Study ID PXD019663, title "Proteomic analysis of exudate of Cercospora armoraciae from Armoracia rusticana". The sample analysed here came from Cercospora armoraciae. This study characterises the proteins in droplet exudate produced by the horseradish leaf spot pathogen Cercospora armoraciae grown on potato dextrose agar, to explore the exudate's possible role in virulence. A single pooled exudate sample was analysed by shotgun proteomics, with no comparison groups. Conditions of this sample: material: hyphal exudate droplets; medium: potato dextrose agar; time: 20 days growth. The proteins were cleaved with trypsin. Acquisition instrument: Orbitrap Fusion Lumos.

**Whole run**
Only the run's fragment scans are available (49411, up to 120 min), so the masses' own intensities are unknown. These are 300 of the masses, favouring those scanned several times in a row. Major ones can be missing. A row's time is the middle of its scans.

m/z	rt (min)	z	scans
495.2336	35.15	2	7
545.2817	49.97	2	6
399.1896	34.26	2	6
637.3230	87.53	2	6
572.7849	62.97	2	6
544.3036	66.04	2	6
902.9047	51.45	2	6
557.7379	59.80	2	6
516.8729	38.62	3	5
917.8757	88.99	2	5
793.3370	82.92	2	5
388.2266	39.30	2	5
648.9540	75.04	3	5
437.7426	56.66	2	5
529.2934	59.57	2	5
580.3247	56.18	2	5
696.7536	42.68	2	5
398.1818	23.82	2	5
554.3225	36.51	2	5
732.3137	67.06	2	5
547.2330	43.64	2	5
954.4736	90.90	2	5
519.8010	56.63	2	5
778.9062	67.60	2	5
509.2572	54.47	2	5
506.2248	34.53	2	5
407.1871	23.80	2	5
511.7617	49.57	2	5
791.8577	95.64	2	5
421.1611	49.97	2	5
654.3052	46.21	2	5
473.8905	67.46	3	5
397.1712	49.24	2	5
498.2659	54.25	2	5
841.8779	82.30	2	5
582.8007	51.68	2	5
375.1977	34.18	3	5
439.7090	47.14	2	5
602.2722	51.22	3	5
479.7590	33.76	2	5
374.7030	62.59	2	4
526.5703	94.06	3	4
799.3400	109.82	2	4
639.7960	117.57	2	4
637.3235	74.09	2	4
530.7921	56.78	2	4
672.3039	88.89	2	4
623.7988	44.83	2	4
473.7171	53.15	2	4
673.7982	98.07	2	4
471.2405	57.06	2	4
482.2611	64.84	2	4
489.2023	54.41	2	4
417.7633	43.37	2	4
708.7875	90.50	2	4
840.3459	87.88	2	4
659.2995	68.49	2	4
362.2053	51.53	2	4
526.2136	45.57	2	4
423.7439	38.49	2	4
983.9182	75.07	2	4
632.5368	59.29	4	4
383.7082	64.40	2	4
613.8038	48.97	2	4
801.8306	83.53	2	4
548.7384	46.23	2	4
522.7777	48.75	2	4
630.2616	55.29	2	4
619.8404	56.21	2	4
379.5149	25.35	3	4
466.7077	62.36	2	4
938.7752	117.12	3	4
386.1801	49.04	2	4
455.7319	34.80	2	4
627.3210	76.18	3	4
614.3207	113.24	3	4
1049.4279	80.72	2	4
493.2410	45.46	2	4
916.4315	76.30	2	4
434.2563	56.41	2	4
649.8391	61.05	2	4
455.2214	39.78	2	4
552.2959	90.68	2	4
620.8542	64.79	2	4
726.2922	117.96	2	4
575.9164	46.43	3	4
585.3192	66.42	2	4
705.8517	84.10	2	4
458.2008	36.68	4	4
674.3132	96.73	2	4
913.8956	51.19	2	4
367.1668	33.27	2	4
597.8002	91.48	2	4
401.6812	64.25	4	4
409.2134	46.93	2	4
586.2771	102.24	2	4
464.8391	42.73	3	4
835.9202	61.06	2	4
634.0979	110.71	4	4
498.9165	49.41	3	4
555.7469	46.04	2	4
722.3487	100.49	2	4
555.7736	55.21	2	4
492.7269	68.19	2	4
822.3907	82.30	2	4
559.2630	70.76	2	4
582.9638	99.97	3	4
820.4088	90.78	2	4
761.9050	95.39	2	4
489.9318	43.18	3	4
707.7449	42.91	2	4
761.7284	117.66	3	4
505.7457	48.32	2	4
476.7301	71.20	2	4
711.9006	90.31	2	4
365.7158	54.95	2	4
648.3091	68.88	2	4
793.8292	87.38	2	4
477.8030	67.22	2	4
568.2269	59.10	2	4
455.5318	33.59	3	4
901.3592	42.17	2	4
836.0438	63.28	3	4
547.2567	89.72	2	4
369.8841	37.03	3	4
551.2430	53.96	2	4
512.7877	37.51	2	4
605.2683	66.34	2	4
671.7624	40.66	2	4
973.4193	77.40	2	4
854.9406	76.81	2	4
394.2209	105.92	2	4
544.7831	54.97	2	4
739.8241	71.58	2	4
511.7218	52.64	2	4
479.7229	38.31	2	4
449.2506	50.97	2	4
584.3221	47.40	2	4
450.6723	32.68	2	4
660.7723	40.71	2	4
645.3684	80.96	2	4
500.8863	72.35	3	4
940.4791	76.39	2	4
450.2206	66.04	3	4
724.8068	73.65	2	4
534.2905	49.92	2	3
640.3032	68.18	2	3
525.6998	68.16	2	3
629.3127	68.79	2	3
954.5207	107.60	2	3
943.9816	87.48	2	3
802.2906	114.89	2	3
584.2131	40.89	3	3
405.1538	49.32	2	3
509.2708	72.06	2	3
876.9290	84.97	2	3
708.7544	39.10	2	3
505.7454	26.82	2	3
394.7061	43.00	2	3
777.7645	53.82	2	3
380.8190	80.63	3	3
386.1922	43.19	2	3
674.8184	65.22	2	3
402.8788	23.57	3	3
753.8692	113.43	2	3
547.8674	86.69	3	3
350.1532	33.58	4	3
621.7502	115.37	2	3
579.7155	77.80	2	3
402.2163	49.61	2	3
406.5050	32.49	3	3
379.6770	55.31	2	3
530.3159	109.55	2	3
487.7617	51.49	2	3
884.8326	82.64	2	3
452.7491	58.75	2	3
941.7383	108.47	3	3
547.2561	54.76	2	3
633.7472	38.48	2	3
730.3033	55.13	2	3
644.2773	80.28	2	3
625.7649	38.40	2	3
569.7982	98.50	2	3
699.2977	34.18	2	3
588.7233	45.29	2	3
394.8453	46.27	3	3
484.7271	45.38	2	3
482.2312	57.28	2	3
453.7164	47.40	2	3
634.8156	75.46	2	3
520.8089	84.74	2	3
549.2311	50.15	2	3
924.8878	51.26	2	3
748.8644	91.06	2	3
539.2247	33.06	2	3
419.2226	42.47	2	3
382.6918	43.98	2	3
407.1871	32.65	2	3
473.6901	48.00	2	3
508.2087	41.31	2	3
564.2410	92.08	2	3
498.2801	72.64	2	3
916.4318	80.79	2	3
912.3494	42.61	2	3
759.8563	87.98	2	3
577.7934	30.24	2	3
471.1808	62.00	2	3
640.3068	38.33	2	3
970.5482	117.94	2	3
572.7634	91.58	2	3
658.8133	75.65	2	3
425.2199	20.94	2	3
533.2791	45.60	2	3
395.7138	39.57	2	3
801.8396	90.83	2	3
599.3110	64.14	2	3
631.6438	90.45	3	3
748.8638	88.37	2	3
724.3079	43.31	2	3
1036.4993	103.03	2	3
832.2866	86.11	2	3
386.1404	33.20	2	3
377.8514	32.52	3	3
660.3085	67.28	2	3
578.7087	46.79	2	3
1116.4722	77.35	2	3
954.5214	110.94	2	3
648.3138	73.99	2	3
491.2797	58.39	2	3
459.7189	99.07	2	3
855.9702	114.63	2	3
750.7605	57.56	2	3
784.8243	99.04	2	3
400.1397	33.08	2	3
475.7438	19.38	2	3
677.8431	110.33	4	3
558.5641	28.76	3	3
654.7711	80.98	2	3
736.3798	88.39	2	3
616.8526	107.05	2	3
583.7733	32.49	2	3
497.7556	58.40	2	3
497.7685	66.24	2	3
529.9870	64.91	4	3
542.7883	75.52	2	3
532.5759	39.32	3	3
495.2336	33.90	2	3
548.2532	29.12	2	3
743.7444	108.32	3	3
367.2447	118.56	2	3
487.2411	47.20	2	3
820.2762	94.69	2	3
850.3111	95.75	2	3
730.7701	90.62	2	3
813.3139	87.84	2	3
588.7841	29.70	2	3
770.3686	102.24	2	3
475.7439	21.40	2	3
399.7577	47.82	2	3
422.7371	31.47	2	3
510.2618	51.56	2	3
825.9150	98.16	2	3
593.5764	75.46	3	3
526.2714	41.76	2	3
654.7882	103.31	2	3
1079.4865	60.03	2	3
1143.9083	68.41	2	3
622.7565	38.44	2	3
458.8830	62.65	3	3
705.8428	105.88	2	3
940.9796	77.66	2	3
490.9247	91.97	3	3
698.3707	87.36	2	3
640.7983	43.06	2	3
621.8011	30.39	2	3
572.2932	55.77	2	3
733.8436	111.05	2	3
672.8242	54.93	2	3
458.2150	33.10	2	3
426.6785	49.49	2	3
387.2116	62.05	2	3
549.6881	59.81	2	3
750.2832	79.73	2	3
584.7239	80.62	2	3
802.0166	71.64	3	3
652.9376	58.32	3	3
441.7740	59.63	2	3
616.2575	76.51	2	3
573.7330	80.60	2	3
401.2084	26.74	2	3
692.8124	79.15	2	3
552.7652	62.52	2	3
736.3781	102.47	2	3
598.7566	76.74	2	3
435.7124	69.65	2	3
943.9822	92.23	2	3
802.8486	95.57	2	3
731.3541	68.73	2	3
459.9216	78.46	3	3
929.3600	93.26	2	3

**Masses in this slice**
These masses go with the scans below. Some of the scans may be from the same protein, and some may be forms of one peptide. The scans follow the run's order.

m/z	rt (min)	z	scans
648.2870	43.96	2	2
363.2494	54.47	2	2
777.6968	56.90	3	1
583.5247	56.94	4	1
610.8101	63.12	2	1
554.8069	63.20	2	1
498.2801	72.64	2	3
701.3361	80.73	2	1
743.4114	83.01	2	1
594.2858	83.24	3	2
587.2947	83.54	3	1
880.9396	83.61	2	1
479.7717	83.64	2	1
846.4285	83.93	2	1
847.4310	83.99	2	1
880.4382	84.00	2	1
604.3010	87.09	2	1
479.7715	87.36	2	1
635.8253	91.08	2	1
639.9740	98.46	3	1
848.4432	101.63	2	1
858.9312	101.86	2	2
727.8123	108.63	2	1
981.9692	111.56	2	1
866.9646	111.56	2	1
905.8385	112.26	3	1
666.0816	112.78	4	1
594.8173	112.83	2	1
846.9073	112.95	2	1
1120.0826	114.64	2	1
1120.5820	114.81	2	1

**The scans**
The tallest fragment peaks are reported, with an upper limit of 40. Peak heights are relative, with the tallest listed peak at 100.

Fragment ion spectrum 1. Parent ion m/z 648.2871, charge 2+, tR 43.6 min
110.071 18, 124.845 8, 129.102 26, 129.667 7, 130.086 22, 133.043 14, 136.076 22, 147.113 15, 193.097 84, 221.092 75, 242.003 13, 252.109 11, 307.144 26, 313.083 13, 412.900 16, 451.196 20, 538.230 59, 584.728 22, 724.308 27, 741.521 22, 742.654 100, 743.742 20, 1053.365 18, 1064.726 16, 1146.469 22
Peak identities:
ion	m/z
y1 +K	147.11
y2 +C[Carbamidomethyl]	307.14
y4 +GS	451.20
y5 +S	538.23
y6 +W	724.31
b2 +GY	221.09
y1-H2O	129.10
y1-NH3	130.09
a2	193.10
int NH	252.11
imm. H	110.07
imm. C(cam)	133.04
imm. Y	136.08
Interpretation: GYVNHWSGSC[Carbamidomethyl]K as its M+1 isotope
Confidence: 0.99
Protein: Cellobiose dehydrogenase (CB0940_11021, A0A2G5HDD6, Cercospora beticola)

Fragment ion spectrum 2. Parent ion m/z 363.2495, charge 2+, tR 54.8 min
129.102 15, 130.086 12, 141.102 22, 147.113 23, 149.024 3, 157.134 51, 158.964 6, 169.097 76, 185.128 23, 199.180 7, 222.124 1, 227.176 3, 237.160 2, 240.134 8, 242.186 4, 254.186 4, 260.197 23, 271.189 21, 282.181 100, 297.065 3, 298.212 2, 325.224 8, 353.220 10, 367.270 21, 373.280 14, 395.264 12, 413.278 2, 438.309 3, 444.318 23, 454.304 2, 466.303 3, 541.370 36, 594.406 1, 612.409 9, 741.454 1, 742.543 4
Peak identities:
ion	m/z
y1 +K	147.11
y2 +I	260.20
y3 +L	373.28
y4 +A	444.32
y5 +P	541.37
y5^2+	271.19
y6 +A	612.41
b2 +IA	185.13
b3 +P	282.18
b4 +A	353.22
b5 +L	466.30
y1-H2O	129.10
y1-NH3	130.09
y2-H2O	242.19
a2	157.13
a3	254.19
a4	325.22
a5	438.31
int AP-CO	141.10
int AP	169.10
int LI-CO	199.18
int LI	227.18
int APA	240.13
int ALI	298.21
int PALI	395.26
Interpretation: IAPALIK
Confidence: 0.99
Protein: Enolase (CKM354_001273200, A0A9P3L215, Cercospora kikuchii)

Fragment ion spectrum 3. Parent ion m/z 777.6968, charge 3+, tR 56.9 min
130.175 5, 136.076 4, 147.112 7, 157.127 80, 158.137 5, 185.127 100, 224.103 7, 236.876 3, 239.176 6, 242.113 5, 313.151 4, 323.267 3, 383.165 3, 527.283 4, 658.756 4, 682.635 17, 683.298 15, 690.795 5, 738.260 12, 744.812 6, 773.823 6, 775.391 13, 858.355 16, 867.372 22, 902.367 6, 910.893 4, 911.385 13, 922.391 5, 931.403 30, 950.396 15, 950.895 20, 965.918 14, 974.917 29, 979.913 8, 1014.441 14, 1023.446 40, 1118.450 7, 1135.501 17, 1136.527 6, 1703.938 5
Peak identities:
ion	m/z
y1 +K	147.11
y6	775.39
y9 +AC[Carbamidomethyl]E	1135.50
y12^2+ +SHE	744.81
y15^2+ +STG	867.37
y17^2+ +GA	931.40
y18^2+ +S	974.92
y19^2+ +P	1023.45
y19^3+	682.64
b2 +AI	185.13
y15-H2O^2+	858.36
y17-H2O^2+	922.39
y18-H2O^2+	965.92
y19-H2O^2+	1014.44
int PSG-H2O	224.10
int PSG	242.11
int PSGA	313.15
int TGSH	383.17
Interpretation: AIVPSGASTGSHEAC[Carbamidomethyl]ELRDEDK as its M+2 isotope
Confidence: 0.90
Protein: Enolase (CKM354_001273200, A0A9P3L215, Cercospora kikuchii)

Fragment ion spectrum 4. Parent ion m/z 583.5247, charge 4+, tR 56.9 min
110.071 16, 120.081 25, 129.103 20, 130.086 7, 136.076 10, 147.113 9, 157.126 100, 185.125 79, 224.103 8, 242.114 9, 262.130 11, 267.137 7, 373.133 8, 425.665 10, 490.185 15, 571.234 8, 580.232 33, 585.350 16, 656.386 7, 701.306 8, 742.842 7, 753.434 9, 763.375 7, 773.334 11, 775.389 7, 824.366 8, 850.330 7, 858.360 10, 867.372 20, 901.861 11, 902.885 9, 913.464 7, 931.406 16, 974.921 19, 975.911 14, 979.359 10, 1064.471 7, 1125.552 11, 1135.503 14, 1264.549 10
Peak identities:
ion	m/z
y1 +K	147.11
y6	775.39
y8 +C[Carbamidomethyl]E	1064.47
y9 +A	1135.50
y10 +E	1264.55
y11^2+ +H	701.31
y13^2+ +GS	773.33
y15^2+ +ST	867.37
y16^2+ +A	902.89
y17^2+ +G	931.41
y18^2+ +S	974.92
y1-H2O	129.10
y1-NH3	130.09
y15-H2O^2+	858.36
int PSG-H2O	224.10
int PSG	242.11
imm. H	110.07
Interpretation: AIVPSGASTGSHEAC[Carbamidomethyl]ELRDEDK as its M+2 isotope
Confidence: 0.99
Protein: Enolase (CKM354_001273200, A0A9P3L215, Cercospora kikuchii)

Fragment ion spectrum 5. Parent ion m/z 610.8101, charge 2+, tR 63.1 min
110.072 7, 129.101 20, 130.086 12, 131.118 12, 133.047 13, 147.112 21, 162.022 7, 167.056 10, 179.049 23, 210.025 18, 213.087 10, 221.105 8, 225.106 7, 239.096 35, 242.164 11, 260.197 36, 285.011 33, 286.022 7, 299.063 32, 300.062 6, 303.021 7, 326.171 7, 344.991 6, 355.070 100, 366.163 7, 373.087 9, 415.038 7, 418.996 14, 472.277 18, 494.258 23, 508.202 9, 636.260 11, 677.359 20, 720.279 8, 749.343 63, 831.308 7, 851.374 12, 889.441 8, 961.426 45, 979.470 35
Peak identities:
ion	m/z
y1 +K	147.11
y2 +L	260.20
y4 +PD	472.28
y9	979.47
b7	749.34
b9 +PD	961.43
y1-H2O	129.10
y1-NH3	130.09
int PDL	326.17
Interpretation: IQGEIADPDLK, carrying a sodium ion in place of a proton (+21.982 Da) at an undetermined site
Confidence: 0.40
Protein: Glycoside hydrolase family 125 protein (CKM354_000037000, A0A9P3C5P2, Cercospora kikuchii), if the peptide is right

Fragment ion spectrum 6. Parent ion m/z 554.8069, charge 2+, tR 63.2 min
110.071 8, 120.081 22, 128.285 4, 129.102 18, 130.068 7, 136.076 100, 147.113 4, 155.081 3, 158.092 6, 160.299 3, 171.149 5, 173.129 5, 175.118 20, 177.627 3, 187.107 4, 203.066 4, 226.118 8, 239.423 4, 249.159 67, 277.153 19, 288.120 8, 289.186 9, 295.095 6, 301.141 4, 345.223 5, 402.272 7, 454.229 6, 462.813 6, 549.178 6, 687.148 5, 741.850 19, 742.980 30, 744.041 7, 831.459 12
Peak identities:
ion	m/z
y1 +K	147.11
y3 +AA	289.19
y4 +I	402.27
y9	831.46
b2 +YL	277.15
y1-H2O	129.10
a2	249.16
int TAD	288.12
imm. Y	136.08
Interpretation: YLAATADIAAK as its M+1 isotope
Confidence: 0.65
Protein: Glycoside hydrolase family 125 protein (CKM354_000037000, A0A9P3C5P2, Cercospora kikuchii), if the peptide is right

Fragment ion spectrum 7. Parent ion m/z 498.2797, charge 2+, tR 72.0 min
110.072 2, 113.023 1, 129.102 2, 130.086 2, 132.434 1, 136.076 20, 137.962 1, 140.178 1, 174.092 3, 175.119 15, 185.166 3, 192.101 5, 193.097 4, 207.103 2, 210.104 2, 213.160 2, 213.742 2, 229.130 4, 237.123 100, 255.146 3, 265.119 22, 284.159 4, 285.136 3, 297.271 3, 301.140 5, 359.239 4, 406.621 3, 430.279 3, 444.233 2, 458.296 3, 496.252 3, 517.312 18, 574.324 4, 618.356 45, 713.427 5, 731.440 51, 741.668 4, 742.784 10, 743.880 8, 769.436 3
Peak identities:
ion	m/z
y1 +R	175.12
y3 +LA	359.24
y4 +A	430.28
y5 +S	517.31
y6 +T	618.36
y7 +L	731.44
b2 +TY	265.12
y2-NH3	229.13
y7-H2O	713.43
a2	237.12
imm. Y	136.08
Interpretation: TYLTSALAR
Confidence: 0.99
Protein: Cellobiose dehydrogenase (CB0940_11021, A0A2G5HDD6, Cercospora beticola)

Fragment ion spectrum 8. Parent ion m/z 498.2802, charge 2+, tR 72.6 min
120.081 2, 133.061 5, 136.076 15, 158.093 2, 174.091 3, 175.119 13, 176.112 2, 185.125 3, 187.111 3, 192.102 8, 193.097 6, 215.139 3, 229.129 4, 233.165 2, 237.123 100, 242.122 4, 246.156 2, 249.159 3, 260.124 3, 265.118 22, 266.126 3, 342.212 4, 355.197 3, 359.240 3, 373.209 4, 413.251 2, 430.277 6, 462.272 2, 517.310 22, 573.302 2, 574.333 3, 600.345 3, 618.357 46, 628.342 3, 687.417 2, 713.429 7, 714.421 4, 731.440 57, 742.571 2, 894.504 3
The same precursor as scan 7. Recurring here: scan 7's b2, y1, y3, y4, y5, y6 and y7.
Peak identities:
ion	m/z
y1 +R	175.12
y2 +A	246.16
y3 +L	359.24
y4 +A	430.28
y5 +S	517.31
y6 +T	618.36
y7 +L	731.44
y8 +Y	894.50
b2 +TY	265.12
y1-NH3	158.09
y2-NH3	229.13
y3-NH3	342.21
y4-NH3	413.25
y6-H2O	600.35
y7-H2O	713.43
y7-NH3	714.42
a2	237.12
int LT	215.14
int TSA	260.12
int LTSA	373.21
imm. Y	136.08
Interpretation: TYLTSALAR
Confidence: 0.99
Protein: Cellobiose dehydrogenase (CB0940_11021, A0A2G5HDD6, Cercospora beticola)

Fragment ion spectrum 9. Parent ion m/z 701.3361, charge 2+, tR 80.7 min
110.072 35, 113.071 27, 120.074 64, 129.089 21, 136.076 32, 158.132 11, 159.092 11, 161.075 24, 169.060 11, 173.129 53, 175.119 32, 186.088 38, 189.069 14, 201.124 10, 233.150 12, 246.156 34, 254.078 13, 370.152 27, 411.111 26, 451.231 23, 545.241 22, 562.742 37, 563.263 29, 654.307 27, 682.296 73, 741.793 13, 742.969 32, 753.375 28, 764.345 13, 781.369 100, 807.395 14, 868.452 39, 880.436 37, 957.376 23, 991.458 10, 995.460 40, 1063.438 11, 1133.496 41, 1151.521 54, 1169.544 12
Peak identities:
ion	m/z
y2 +IT	233.15
b2 +GM	189.07
b5 +ENL	545.24
b6 +H	682.30
b7 +V	781.37
b8 +V	880.44
b9 +D	995.46
b11 +SS	1169.54
b7-NH3	764.35
b11-H2O	1151.52
a2	161.08
a6	654.31
a7	753.38
int HVVD	451.23
imm. H	110.07
Interpretation: GMENLHVVDSSIT
Confidence: 0.99
Protein: Cellobiose dehydrogenase (CB0940_11021, A0A2G5HDD6, Cercospora beticola)

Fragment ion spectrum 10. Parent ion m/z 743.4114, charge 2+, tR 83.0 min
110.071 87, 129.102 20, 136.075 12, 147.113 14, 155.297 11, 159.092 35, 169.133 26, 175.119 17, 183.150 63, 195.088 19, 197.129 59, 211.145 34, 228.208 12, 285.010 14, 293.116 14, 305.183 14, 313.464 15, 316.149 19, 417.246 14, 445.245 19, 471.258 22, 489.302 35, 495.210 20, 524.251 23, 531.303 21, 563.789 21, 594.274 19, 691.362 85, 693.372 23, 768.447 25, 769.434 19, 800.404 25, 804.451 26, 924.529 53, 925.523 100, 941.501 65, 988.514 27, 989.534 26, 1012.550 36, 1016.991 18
Peak identities:
ion	m/z
y1 +K	147.11
y3 +GT	305.18
y5 +LA	489.30
y7 +SD	691.36
y8 +I	804.45
y9 +H	941.50
y9^2+	471.26
y10 +A	1012.55
y13^2+ +PLY	693.37
b2 +VP	197.13
y1-H2O	129.10
a2	169.13
int PL-CO	183.15
int PL	211.15
int ISD	316.15
int PLYA	445.25
imm. H	110.07
imm. Y	136.08
Interpretation: VPLYAHISDLAGTK as its M+1 isotope
Confidence: 0.99
Protein: Enolase (CKM354_001273200, A0A9P3L215, Cercospora kikuchii)

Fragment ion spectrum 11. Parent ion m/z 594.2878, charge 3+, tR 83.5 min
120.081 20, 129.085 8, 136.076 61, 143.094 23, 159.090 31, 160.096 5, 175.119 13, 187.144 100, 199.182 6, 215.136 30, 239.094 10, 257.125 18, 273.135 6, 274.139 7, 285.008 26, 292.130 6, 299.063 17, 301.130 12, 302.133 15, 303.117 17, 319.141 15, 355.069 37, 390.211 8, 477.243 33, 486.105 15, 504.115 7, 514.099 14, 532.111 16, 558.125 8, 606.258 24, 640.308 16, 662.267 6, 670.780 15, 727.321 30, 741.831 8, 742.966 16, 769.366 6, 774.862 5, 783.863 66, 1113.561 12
Peak identities:
ion	m/z
y1 +R	175.12
y4 +TGG	390.21
y5 +S	477.24
y6 +Y	640.31
y13^2+	670.78
y14^2+ +L	727.32
y15^2+ +L	783.86
y13-NH3^2+	662.27
y15-H2O^2+	774.86
a2	187.14
imm. Y	136.08
Interpretation: TLLLEQGGGSYYSTGGR, carrying a sodium ion in place of a proton (+21.982 Da) at an undetermined site
Confidence: 0.40
Protein: Cellobiose dehydrogenase (CB0940_11021, A0A2G5HDD6, Cercospora beticola), if the peptide is right

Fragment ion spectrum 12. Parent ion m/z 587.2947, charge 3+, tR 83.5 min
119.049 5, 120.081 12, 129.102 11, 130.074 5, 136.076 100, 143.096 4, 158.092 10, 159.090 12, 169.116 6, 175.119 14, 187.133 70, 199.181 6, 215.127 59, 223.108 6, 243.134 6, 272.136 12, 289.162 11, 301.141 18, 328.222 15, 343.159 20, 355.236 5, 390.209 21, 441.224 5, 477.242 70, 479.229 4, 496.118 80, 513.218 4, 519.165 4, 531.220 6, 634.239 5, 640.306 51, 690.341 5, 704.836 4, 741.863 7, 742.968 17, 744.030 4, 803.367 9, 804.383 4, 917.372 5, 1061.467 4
Peak identities:
ion	m/z
y1 +R	175.12
y3 +GG	289.16
y4 +T	390.21
y5 +S	477.24
y6 +Y	640.31
y7 +Y	803.37
y11	1061.47
b3 +TLL	328.22
y1-NH3	158.09
y3-NH3	272.14
int LE	243.13
imm. Y	136.08
Interpretation: TLLLEQGGGSYYSTGGR as its M+1 isotope
Confidence: 0.99
Protein: Cellobiose dehydrogenase (CB0940_11021, A0A2G5HDD6, Cercospora beticola)

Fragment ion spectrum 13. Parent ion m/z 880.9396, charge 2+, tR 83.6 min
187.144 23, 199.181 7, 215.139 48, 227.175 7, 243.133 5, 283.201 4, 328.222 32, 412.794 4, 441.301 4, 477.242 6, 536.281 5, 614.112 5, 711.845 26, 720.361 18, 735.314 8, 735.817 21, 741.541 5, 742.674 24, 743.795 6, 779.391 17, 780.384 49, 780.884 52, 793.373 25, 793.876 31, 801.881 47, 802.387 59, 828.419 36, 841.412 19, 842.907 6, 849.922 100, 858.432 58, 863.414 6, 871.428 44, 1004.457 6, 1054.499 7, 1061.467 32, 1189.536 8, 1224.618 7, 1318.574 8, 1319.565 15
Peak identities:
ion	m/z
y5	477.24
y10	1004.46
y11 +G	1061.47
y12 +Q	1189.54
y13 +E	1318.57
b2 +TL	215.14
b3 +L	328.22
b4 +L	441.30
a2	187.14
precursor-NH3^2+	871.43
Interpretation: TLLLEQGGGSYYSTGGR as its M+2 isotope
Confidence: 0.90
Protein: Cellobiose dehydrogenase (CB0940_11021, A0A2G5HDD6, Cercospora beticola)

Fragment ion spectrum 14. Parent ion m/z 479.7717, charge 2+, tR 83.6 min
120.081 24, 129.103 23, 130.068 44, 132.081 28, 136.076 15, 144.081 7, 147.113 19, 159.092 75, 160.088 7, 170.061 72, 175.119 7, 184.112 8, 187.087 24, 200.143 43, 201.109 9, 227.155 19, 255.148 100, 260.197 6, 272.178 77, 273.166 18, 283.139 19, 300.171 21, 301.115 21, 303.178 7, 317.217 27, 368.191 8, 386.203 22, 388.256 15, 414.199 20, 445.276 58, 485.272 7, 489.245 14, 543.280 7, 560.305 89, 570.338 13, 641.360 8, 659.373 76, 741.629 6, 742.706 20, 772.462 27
Peak identities:
ion	m/z
y1 +K	147.11
y2 +L	260.20
y3 +G	317.22
y4 +A	388.26
y5 +G	445.28
y6 +N[Deamidated]	560.31
y7 +V	659.37
y8 +L	772.46
b2 +WL	300.17
y1-H2O	129.10
y6-NH3	543.28
a2	272.18
int N[Deamidated]GAG	301.12
imm. W	159.09
Interpretation: WLVN[Deamidated]GAGLK
Confidence: 0.99
Protein: Cellobiose dehydrogenase (CB0940_11021, A0A2G5HDD6, Cercospora beticola)

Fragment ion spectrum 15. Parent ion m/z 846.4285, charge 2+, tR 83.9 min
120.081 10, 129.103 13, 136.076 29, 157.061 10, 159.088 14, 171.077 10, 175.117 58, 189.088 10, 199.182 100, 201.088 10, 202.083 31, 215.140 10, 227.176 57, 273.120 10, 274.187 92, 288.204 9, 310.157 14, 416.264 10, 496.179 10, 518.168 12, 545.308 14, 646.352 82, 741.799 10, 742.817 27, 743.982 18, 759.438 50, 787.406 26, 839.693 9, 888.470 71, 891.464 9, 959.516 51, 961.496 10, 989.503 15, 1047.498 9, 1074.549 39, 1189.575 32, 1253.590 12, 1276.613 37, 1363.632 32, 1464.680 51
Peak identities:
ion	m/z
y1 +R	175.12
y2 +L	288.20
y3 +Q	416.26
y4 +E	545.31
y5 +T	646.35
y6 +I	759.44
y7 +E	888.47
y8 +A	959.52
y9 +D	1074.55
y10 +D	1189.58
y11 +S	1276.61
y12 +S	1363.63
y13 +T	1464.68
b2 +IL	227.18
a2	199.18
int TS-H2O	171.08
int TS	189.09
int AE	201.09
int LT	215.14
Interpretation: ILTSSDDAEITEQLR as its M+1 isotope
Confidence: 0.99
Protein: Glycoside hydrolase family 125 protein (CKM354_000037000, A0A9P3C5P2, Cercospora kikuchii)

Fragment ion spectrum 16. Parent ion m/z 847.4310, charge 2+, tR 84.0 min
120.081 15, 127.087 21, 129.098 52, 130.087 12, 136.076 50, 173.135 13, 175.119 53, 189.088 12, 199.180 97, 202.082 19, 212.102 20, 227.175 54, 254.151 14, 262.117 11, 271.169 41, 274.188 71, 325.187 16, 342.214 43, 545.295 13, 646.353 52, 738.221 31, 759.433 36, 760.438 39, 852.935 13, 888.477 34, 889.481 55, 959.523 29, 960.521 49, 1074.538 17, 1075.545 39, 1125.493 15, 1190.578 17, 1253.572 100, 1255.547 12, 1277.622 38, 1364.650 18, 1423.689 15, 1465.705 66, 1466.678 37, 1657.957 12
Peak identities:
ion	m/z
y1 +R	175.12
y4 +EQL	545.30
y5 +T	646.35
y6 +I	759.43
y7 +E	888.48
y8 +A	959.52
y9 +D	1074.54
b2 +IL	227.18
a2	199.18
y6 iso1	760.44
y7 iso1	889.48
y8 iso1	960.52
y9 iso1	1075.55
Interpretation: ILTSSDDAEITEQLR as its M+3 isotope
Confidence: 0.99
Protein: Glycoside hydrolase family 125 protein (CKM354_000037000, A0A9P3C5P2, Cercospora kikuchii)

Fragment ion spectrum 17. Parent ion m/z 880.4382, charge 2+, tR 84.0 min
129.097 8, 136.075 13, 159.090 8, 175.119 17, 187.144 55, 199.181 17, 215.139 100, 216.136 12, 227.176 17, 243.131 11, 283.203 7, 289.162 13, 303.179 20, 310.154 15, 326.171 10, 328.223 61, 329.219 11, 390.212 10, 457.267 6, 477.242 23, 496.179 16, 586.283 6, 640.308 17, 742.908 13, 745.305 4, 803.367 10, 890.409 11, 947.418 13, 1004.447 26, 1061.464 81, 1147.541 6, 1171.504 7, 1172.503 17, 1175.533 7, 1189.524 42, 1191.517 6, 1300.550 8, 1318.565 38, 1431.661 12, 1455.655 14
Peak identities:
ion	m/z
y1 +R	175.12
y3 +GG	289.16
y4 +T	390.21
y5 +S	477.24
y6 +Y	640.31
y7 +Y	803.37
y8 +S	890.41
y9 +G	947.42
y10 +G	1004.45
y11 +G	1061.46
y12 +Q	1189.52
y13 +E	1318.57
y14 +L	1431.66
b2 +TL	215.14
b3 +L	328.22
y12-H2O	1171.50
y12-NH3	1172.50
y13-H2O	1300.55
a2	187.14
int LL-CO	199.18
int LL	227.18
imm. Y	136.08
Interpretation: TLLLEQGGGSYYSTGGR as its M+1 isotope
Confidence: 0.99
Protein: Cellobiose dehydrogenase (CB0940_11021, A0A2G5HDD6, Cercospora beticola)

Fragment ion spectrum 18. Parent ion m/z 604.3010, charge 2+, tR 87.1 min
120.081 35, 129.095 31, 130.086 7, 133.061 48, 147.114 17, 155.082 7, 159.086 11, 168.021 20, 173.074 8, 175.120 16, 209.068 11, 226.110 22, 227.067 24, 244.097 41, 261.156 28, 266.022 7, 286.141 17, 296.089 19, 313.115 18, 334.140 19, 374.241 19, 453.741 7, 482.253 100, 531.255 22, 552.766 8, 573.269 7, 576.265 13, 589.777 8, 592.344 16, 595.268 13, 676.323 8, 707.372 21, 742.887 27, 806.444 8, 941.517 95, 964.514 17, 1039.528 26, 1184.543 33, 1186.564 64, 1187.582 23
Peak identities:
ion	m/z
y1 +K	147.11
y2 +N	261.16
y3 +L	374.24
y5 +AF	592.34
y6 +D	707.37
y7 +V	806.44
y9 +SA	964.51
b2 +DQ	244.10
y1-NH3	130.09
b2-NH3	227.07
b3-H2O	313.12
int AVD	286.14
int DAF	334.14
imm. F	120.08
Interpretation: DQSAVDAFLNK
Confidence: 0.99
Protein: Enolase (CKM354_001273200, A0A9P3L215, Cercospora kikuchii)

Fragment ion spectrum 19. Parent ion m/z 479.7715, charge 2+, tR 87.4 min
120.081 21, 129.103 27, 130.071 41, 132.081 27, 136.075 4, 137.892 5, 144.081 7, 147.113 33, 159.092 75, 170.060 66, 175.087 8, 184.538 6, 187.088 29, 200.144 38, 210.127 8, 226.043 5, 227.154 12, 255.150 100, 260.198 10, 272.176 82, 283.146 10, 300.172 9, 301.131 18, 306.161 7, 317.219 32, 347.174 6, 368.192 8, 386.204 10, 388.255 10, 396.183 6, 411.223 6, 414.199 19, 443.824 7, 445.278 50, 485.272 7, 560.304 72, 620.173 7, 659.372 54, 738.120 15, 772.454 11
Same precursor as scan 14, but 4 min later. The peaks in common include that scan's y1, y2, y3, y4, y5, y6, y7 and y8.
Peak identities:
ion	m/z
y1 +K	147.11
y2 +L	260.20
y3 +G	317.22
y4 +A	388.26
y5 +G	445.28
y6 +N[Deamidated]	560.30
y7 +V	659.37
y8 +L	772.45
b2 +WL	300.17
y1-H2O	129.10
a2	272.18
imm. W	159.09
Interpretation: WLVN[Deamidated]GAGLK
Confidence: 0.99
Protein: Cellobiose dehydrogenase (CB0940_11021, A0A2G5HDD6, Cercospora beticola)

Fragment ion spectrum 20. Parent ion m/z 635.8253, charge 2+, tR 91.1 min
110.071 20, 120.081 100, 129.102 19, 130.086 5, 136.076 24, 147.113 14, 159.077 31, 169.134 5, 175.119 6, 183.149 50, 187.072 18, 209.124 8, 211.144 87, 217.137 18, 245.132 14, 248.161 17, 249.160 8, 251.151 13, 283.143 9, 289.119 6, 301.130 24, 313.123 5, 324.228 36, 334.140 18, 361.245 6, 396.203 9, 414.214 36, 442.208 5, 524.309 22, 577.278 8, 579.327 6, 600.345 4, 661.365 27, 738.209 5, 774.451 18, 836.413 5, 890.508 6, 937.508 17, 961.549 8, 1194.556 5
Peak identities:
ion	m/z
y1 +K	147.11
y2 +T	248.16
y3 +L	361.25
y4 +Y	524.31
y5 +H	661.37
y6 +I	774.45
y7 +Y	937.51
b2 +DA	187.07
b3 +F	334.14
y1-H2O	129.10
y1-NH3	130.09
a2	159.08
int IH	251.15
int HY	301.13
int YIH	414.21
int YIHY	577.28
imm. H	110.07
imm. F	120.08
imm. Y	136.08
Interpretation: DAFYIHYLTK
Confidence: 0.99
Protein: alpha-L-fucosidase (CKM354_000741900, A0A9P3CR35, Cercospora kikuchii)

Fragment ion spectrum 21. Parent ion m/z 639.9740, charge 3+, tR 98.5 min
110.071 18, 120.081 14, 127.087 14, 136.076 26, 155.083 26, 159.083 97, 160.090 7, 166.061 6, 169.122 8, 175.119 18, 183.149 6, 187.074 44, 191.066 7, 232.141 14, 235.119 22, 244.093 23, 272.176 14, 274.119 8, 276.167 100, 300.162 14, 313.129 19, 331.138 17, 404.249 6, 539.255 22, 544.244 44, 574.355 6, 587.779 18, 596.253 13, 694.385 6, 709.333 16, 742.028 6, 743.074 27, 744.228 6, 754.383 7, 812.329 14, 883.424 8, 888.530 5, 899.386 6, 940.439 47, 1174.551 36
Peak identities:
ion	m/z
y1 +R	175.12
y2 +T	276.17
y6	754.38
y7 +E	883.42
y8 +G	940.44
y9^2+ +H	539.26
y10 +P	1174.55
y10^2+	587.78
b2 +DA	187.07
b3 +G	244.09
int PH	235.12
int SW	274.12
imm. H	110.07
imm. Y	136.08
Interpretation: DAGSWIIPHGESIYDTR as its M+1 isotope
Confidence: 0.99
Protein: alpha-L-fucosidase (CKM354_000741900, A0A9P3CR35, Cercospora kikuchii)

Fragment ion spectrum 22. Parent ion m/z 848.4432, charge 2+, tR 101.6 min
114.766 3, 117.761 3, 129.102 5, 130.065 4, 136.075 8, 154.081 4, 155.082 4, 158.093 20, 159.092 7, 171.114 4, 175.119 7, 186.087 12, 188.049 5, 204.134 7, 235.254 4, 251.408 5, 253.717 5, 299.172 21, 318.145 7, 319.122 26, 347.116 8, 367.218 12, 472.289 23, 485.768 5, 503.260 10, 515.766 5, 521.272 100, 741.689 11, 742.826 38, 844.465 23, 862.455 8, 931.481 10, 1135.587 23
Peak identities:
ion	m/z
y2 +GK	204.13
y5 +PGY	521.27
b2 +NA	186.09
b3 +I	299.17
y1-H2O	129.10
a2	158.09
int PG	155.08
int GI	171.11
int PGY	318.15
imm. Y	136.08
Interpretation: NAISNYGIVEIPGYGK as its M+1 isotope
Confidence: 0.90
Protein: Glycoside hydrolase family 125 protein (CKM354_000037000, A0A9P3C5P2, Cercospora kikuchii)

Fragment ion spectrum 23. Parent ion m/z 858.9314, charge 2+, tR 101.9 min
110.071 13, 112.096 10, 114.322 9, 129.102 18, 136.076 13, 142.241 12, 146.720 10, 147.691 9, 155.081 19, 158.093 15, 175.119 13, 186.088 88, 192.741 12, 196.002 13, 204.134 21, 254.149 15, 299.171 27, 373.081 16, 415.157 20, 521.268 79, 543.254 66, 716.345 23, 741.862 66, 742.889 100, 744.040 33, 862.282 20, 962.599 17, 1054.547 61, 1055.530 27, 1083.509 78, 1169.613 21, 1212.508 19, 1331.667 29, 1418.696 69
Peak identities:
ion	m/z
y2 +GK	204.13
y5 +PGY	521.27
y10	1054.55
y12 +NY	1331.67
y13 +S	1418.70
b2 +NA	186.09
b3 +I	299.17
b10	1083.51
y1-H2O	129.10
a2	158.09
int PG	155.08
imm. Y	136.08
Interpretation: NAISNYGIVEIPGYGK with a sodium ion in place of a proton (+21.982 Da) (unlocalised)
Confidence: 0.40
Protein: Glycoside hydrolase family 125 protein (CKM354_000037000, A0A9P3C5P2, Cercospora kikuchii), if the peptide is right

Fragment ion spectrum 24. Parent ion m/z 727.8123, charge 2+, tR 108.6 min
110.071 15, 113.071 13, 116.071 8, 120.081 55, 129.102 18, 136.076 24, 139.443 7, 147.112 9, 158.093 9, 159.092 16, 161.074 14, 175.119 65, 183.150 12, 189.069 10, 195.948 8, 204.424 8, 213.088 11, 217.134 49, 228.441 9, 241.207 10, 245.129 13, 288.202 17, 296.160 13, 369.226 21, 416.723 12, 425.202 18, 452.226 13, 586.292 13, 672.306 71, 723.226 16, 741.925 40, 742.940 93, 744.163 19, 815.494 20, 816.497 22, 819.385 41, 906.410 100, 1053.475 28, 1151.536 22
Peak identities:
ion	m/z
y1 +R	175.12
y3 +NY	452.23
y5 +GY	672.31
y6 +F	819.39
y7 +S	906.41
y8 +F	1053.48
b2 +GM	189.07
y1-NH3	158.09
a2	161.07
int DP	213.09
int PF-CO	217.13
int PF	245.13
imm. F	120.08
imm. Y	136.08
Interpretation: GMDPFSFGYNYR as its M+1 isotope
Confidence: 0.99
Protein: alpha-L-fucosidase (CKM354_000741900, A0A9P3CR35, Cercospora kikuchii)

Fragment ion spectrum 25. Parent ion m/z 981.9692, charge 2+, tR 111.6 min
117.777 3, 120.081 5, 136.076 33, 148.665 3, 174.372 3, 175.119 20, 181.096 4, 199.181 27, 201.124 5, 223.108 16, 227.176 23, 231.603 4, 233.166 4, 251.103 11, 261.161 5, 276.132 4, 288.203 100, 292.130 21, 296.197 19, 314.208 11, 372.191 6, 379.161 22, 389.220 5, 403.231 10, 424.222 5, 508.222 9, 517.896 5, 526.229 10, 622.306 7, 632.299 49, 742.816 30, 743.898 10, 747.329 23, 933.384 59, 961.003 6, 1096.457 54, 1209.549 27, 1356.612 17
Peak identities:
ion	m/z
y1 +R	175.12
y2 +I	288.20
y3 +D	403.23
y6 +GGD	632.30
y7 +D	747.33
y9 +GE	933.38
y10 +Y	1096.46
y11 +L	1209.55
y12 +F	1356.61
b2 +LL	227.18
b3 +S	314.21
b3-H2O	296.20
a2	199.18
int LS	201.12
int SY-CO	223.11
int FL-CO	233.17
int SY	251.10
int FL	261.16
int QF	276.13
int YQ	292.13
int SYQ	379.16
int QFL	389.22
int FLY	424.22
int SYQF	526.23
imm. F	120.08
imm. Y	136.08
Interpretation: LLSYQFLYGEDGGDDIR as its M+2 isotope
Confidence: 0.99
Protein: Lysophospholipase (CKM354_000851100, A0A9P3CM89, Cercospora kikuchii)

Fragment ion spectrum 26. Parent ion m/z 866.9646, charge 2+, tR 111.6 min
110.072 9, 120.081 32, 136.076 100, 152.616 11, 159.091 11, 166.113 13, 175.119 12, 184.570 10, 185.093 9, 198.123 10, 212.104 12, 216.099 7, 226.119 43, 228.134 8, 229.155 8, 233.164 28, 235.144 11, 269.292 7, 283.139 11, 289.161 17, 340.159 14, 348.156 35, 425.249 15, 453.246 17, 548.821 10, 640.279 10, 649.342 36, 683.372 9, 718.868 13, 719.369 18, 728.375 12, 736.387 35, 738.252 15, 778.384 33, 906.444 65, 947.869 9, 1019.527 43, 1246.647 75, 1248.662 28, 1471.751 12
Peak identities:
ion	m/z
y1 +R	175.12
y3 +GG	289.16
y6 +FNV	649.34
y7 +E	778.38
y8 +Q	906.44
y9 +I	1019.53
y12 +GGL	1246.65
y14^2+ +PQ	736.39
a2	233.16
int PQ-CO	198.12
int PQ	226.12
int GGL	228.13
int PQG	283.14
int PQGG	340.16
int PQGGL	453.25
imm. F	120.08
Interpretation: FLPQGGLIQEFNVGGR as its M+1 isotope
Confidence: 0.99
Protein: Aldose 1-epimerase (CKM354_000212500, A0A9P3CE39, Cercospora kikuchii)

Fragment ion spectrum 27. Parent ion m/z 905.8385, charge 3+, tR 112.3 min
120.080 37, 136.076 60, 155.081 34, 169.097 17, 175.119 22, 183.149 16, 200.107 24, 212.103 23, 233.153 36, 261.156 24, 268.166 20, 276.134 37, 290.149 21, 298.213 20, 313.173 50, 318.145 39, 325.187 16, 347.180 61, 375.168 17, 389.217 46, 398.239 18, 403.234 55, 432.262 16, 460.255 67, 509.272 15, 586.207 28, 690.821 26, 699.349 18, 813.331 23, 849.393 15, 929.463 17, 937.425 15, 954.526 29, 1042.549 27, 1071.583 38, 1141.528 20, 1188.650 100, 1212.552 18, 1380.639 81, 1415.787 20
Peak identities:
ion	m/z
y11	1188.65
y13 +NL	1415.79
y21^2+	1071.58
b2 +IF	261.16
b3 +Q	389.22
b4 +A	460.26
a4	432.26
int NLP	325.19
imm. F	120.08
Interpretation: IFQALPASGLTSLNLPATSSKDEILK as its M+1 isotope
Confidence: 0.60
Protein: a variant or close relative of Cellobiose dehydrogenase (CB0940_11021, A0A2G5HDD6, Cercospora beticola), if the peptide is right

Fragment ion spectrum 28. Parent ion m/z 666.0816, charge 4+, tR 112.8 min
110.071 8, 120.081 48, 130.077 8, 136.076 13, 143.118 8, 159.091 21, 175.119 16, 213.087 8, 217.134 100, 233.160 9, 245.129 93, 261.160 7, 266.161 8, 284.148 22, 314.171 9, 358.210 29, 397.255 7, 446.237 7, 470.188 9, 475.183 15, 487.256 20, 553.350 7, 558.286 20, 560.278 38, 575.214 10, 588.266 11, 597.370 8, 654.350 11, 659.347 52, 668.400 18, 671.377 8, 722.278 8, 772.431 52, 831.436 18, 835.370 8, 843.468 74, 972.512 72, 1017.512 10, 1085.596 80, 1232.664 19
Peak identities:
ion	m/z
y3 +IHK	397.26
y5 +TV	597.37
y6 +A	668.40
y13^2+	654.35
y2-H2O	266.16
a2	143.12
imm. H	110.07
imm. F	120.08
Interpretation: GLPGM[Oxidation]ASDFLFSNPADADAVATVIHK as its M+1 isotope
Confidence: 0.55
Close rivals: GLP[Oxidation]GMASDFLFSNPADADAVATVIHK as its M+1 isotope (confidence 0.05)
Same sequence; the site is what is uncertain.
Protein: Cellobiose dehydrogenase (CB0940_11021, A0A2G5HDD6, Cercospora beticola), if the peptide is right

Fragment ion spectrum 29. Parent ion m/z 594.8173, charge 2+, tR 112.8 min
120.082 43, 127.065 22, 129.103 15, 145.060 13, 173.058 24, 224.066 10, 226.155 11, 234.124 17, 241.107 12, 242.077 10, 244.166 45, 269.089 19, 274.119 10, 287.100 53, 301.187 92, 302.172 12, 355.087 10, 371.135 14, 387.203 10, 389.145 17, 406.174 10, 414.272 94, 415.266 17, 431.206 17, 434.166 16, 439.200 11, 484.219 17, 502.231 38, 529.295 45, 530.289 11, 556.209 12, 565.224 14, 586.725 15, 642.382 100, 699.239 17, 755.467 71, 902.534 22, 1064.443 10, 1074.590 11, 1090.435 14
Peak identities:
ion	m/z
y2 +PK	244.17
y3 +G	301.19
y4 +I	414.27
y5 +D	529.30
y6 +L	642.38
y7 +L	755.47
y8 +F	902.53
b2 +N[Deamidated]G	173.06
b3 +N	287.10
b4 +F	434.17
y1-H2O	129.10
y2-H2O	226.16
b3-H2O	269.09
a2	145.06
a4	406.17
imm. F	120.08
Interpretation: N[Deamidated]GNFLLDIGPK
Confidence: 0.95
Protein: alpha-L-fucosidase (CKM354_000741900, A0A9P3CR35, Cercospora kikuchii)

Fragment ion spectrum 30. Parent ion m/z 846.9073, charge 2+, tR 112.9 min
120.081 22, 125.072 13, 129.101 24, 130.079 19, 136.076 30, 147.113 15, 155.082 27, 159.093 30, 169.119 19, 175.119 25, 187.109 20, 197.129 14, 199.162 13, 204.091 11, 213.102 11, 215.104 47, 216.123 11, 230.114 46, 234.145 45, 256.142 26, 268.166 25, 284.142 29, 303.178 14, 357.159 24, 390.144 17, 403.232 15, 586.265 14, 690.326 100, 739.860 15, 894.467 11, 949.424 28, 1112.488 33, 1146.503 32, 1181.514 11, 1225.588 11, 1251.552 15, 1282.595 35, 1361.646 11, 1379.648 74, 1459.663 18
Peak identities:
ion	m/z
y1 +K	147.11
y2 +S	234.15
y9	949.42
y10 +Y	1112.49
y12 +GL	1282.60
y13 +P	1379.65
y13^2+	690.33
y14^2+ +V	739.86
b2 +VD	215.10
b14	1459.66
y1-H2O	129.10
y13-H2O	1361.65
a2	187.11
int PG	155.08
int VP	197.13
int PGL	268.17
imm. F	120.08
imm. Y	136.08
Interpretation: VDVPGLYSSIFSGDSK plus a sodium ion in place of a proton (+21.982 Da), site not determined
Confidence: 0.90
Protein: Cellobiose dehydrogenase (CB0940_11021, A0A2G5HDD6, Cercospora beticola)

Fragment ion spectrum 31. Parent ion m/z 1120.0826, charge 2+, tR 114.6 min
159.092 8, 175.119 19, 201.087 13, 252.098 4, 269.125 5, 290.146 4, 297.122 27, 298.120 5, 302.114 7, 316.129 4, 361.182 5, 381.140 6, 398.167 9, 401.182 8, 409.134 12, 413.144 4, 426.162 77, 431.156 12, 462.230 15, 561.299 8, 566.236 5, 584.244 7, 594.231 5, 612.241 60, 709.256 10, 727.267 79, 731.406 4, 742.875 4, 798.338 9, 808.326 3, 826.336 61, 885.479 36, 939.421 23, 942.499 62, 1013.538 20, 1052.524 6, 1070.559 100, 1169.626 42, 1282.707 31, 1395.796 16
Peak identities:
ion	m/z
y1 +R	175.12
y2 +D	290.15
y3 +A	361.18
y4 +T	462.23
y5 +V	561.30
y7 +GI	731.41
y9 +PG	885.48
y10 +G	942.50
y11 +A	1013.54
y12 +G	1070.56
y13 +V	1169.63
y14 +I	1282.71
y15 +I	1395.80
b3-NH3	297.12
b4-NH3	426.16
b5-NH3	612.24
b6-NH3	727.27
b7-NH3	826.34
b8-NH3	939.42
int AE	201.09
int GPGG	269.13
int EW-H2O	298.12
int WD	302.11
int EW	316.13
int WDV	401.18
int EWD-H2O	413.14
int EWD	431.16
imm. W	159.09
Interpretation: QNAEWDVIIVGAGPGGIVTADR as its M+1 isotope
Confidence: 0.98
Protein: Cellobiose dehydrogenase (CB0940_11021, A0A2G5HDD6, Cercospora beticola)

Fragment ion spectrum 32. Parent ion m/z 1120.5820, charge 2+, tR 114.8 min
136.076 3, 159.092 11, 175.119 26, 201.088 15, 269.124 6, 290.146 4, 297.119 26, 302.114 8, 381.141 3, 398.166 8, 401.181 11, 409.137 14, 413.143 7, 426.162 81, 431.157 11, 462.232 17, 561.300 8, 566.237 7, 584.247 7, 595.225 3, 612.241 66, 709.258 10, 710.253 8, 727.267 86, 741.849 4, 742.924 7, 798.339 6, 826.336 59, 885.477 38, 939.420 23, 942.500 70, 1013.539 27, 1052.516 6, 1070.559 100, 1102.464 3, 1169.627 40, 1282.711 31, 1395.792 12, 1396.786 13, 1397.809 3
Peak identities:
ion	m/z
y1 +R	175.12
y2 +D	290.15
y4 +TA	462.23
y5 +V	561.30
y9	885.48
y10 +G	942.50
y11 +A	1013.54
y12 +G	1070.56
y13 +V	1169.63
y14 +I	1282.71
y15 +I	1395.79
b3-NH3	297.12
b4-NH3	426.16
b5-NH3	612.24
b6-NH3	727.27
b7-NH3	826.34
b8-NH3	939.42
b9-NH3	1052.52
int AE	201.09
int GPGG	269.12
int WD	302.11
int WDV	401.18
int EWD-H2O	413.14
int EWD	431.16
imm. W	159.09
y15 iso1	1396.79
Interpretation: QNAEWDVIIVGAGPGGIVTADR as its M+2 isotope
Confidence: 0.95
Protein: Cellobiose dehydrogenase (CB0940_11021, A0A2G5HDD6, Cercospora beticola)

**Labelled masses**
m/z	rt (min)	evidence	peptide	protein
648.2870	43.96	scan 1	GYVNHWSGSC[Carbamidomethyl]K as its M+1 isotope	Cellobiose dehydrogenase (A0A2G5HDD6)
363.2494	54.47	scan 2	IAPALIK	Enolase (A0A9P3L215)
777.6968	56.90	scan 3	AIVPSGASTGSHEAC[Carbamidomethyl]ELRDEDK as its M+2 isotope	Enolase (A0A9P3L215)
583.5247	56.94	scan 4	AIVPSGASTGSHEAC[Carbamidomethyl]ELRDEDK as its M+2 isotope	Enolase (A0A9P3L215)
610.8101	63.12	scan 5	IQGEIADPDLK with a sodium ion in place of a proton (+21.982 Da); the site is not settled (only a guess)	Glycoside hydrolase family 125 protein (A0A9P3C5P2), if the peptide is right
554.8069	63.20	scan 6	YLAATADIAAK as its M+1 isotope (uncertain)	Glycoside hydrolase family 125 protein (A0A9P3C5P2), if the peptide is right
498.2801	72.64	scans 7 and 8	TYLTSALAR	Cellobiose dehydrogenase (A0A2G5HDD6)
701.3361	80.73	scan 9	GMENLHVVDSSIT	Cellobiose dehydrogenase (A0A2G5HDD6)
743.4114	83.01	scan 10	VPLYAHISDLAGTK as its M+1 isotope	Enolase (A0A9P3L215)
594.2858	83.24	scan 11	TLLLEQGGGSYYSTGGR plus a sodium ion in place of a proton (+21.982 Da), site not determined (only a guess)	Cellobiose dehydrogenase (A0A2G5HDD6), if the peptide is right
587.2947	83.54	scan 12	TLLLEQGGGSYYSTGGR as its M+1 isotope	Cellobiose dehydrogenase (A0A2G5HDD6)
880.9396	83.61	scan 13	TLLLEQGGGSYYSTGGR as its M+2 isotope	Cellobiose dehydrogenase (A0A2G5HDD6)
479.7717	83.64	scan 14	WLVN[Deamidated]GAGLK	Cellobiose dehydrogenase (A0A2G5HDD6)
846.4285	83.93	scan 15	ILTSSDDAEITEQLR as its M+1 isotope	Glycoside hydrolase family 125 protein (A0A9P3C5P2)
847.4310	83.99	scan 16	ILTSSDDAEITEQLR as its M+3 isotope	Glycoside hydrolase family 125 protein (A0A9P3C5P2)
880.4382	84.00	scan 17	TLLLEQGGGSYYSTGGR as its M+1 isotope	Cellobiose dehydrogenase (A0A2G5HDD6)
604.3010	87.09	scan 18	DQSAVDAFLNK	Enolase (A0A9P3L215)
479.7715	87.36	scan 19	WLVN[Deamidated]GAGLK	Cellobiose dehydrogenase (A0A2G5HDD6)
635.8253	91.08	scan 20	DAFYIHYLTK	alpha-L-fucosidase (A0A9P3CR35)
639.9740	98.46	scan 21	DAGSWIIPHGESIYDTR as its M+1 isotope	alpha-L-fucosidase (A0A9P3CR35)
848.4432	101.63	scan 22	NAISNYGIVEIPGYGK as its M+1 isotope	Glycoside hydrolase family 125 protein (A0A9P3C5P2)
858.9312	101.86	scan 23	NAISNYGIVEIPGYGK with a sodium ion in place of a proton (+21.982 Da) (unlocalised) (only a guess)	Glycoside hydrolase family 125 protein (A0A9P3C5P2), if the peptide is right
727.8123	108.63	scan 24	GMDPFSFGYNYR as its M+1 isotope	alpha-L-fucosidase (A0A9P3CR35)
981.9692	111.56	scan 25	LLSYQFLYGEDGGDDIR as its M+2 isotope	Lysophospholipase (A0A9P3CM89)
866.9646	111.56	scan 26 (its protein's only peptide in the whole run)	FLPQGGLIQEFNVGGR as its M+1 isotope	Aldose 1-epimerase (A0A9P3CE39) (rests on one peptide)
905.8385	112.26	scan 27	IFQALPASGLTSLNLPATSSKDEILK as its M+1 isotope (uncertain)	a variant or close relative of Cellobiose dehydrogenase (A0A2G5HDD6), if the peptide is right
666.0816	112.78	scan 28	GLPGM[Oxidation]ASDFLFSNPADADAVATVIHK as its M+1 isotope (uncertain)	Cellobiose dehydrogenase (A0A2G5HDD6), if the peptide is right
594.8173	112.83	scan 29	N[Deamidated]GNFLLDIGPK	alpha-L-fucosidase (A0A9P3CR35)
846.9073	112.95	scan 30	VDVPGLYSSIFSGDSK with a sodium ion in place of a proton (+21.982 Da) (unlocalised)	Cellobiose dehydrogenase (A0A2G5HDD6)
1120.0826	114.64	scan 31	QNAEWDVIIVGAGPGGIVTADR as its M+1 isotope	Cellobiose dehydrogenase (A0A2G5HDD6)
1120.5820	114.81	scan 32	QNAEWDVIIVGAGPGGIVTADR as its M+2 isotope	Cellobiose dehydrogenase (A0A2G5HDD6)

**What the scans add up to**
- Scans 1, 7, 8, 9, 12, 13, 14, 17, 19, 30, 31 and 32: 7 peptides of Cellobiose dehydrogenase (CB0940_11021, A0A2G5HDD6, Cercospora beticola). These scans cover residues 31-52, 60-76, 90-105, 188-196, 229-237, 496-506 and 519-531 of its 559 residues. Scans 11, 27 and 28 may belong here too.
- Scans 2, 3, 4, 10 and 18: 4 peptides of Enolase (CKM354_001273200, A0A9P3L215, Cercospora kikuchii). These scans cover residues 33-54, 73-79, 86-96 and 128-141 of its 438 residues.
- Scans 15, 16 and 22: 2 peptides of Glycoside hydrolase family 125 protein (CKM354_000037000, A0A9P3C5P2, Cercospora kikuchii). These scans cover residues 347-362 and 444-458 of its 514 residues. Scans 5, 6 and 23 may belong here too.
- Scans 20, 21, 24 and 29: 4 peptides of alpha-L-fucosidase (CKM354_000741900, A0A9P3CR35, Cercospora kikuchii). These scans cover residues 445-456, 479-489, 504-520 and 538-547 of its 613 residues.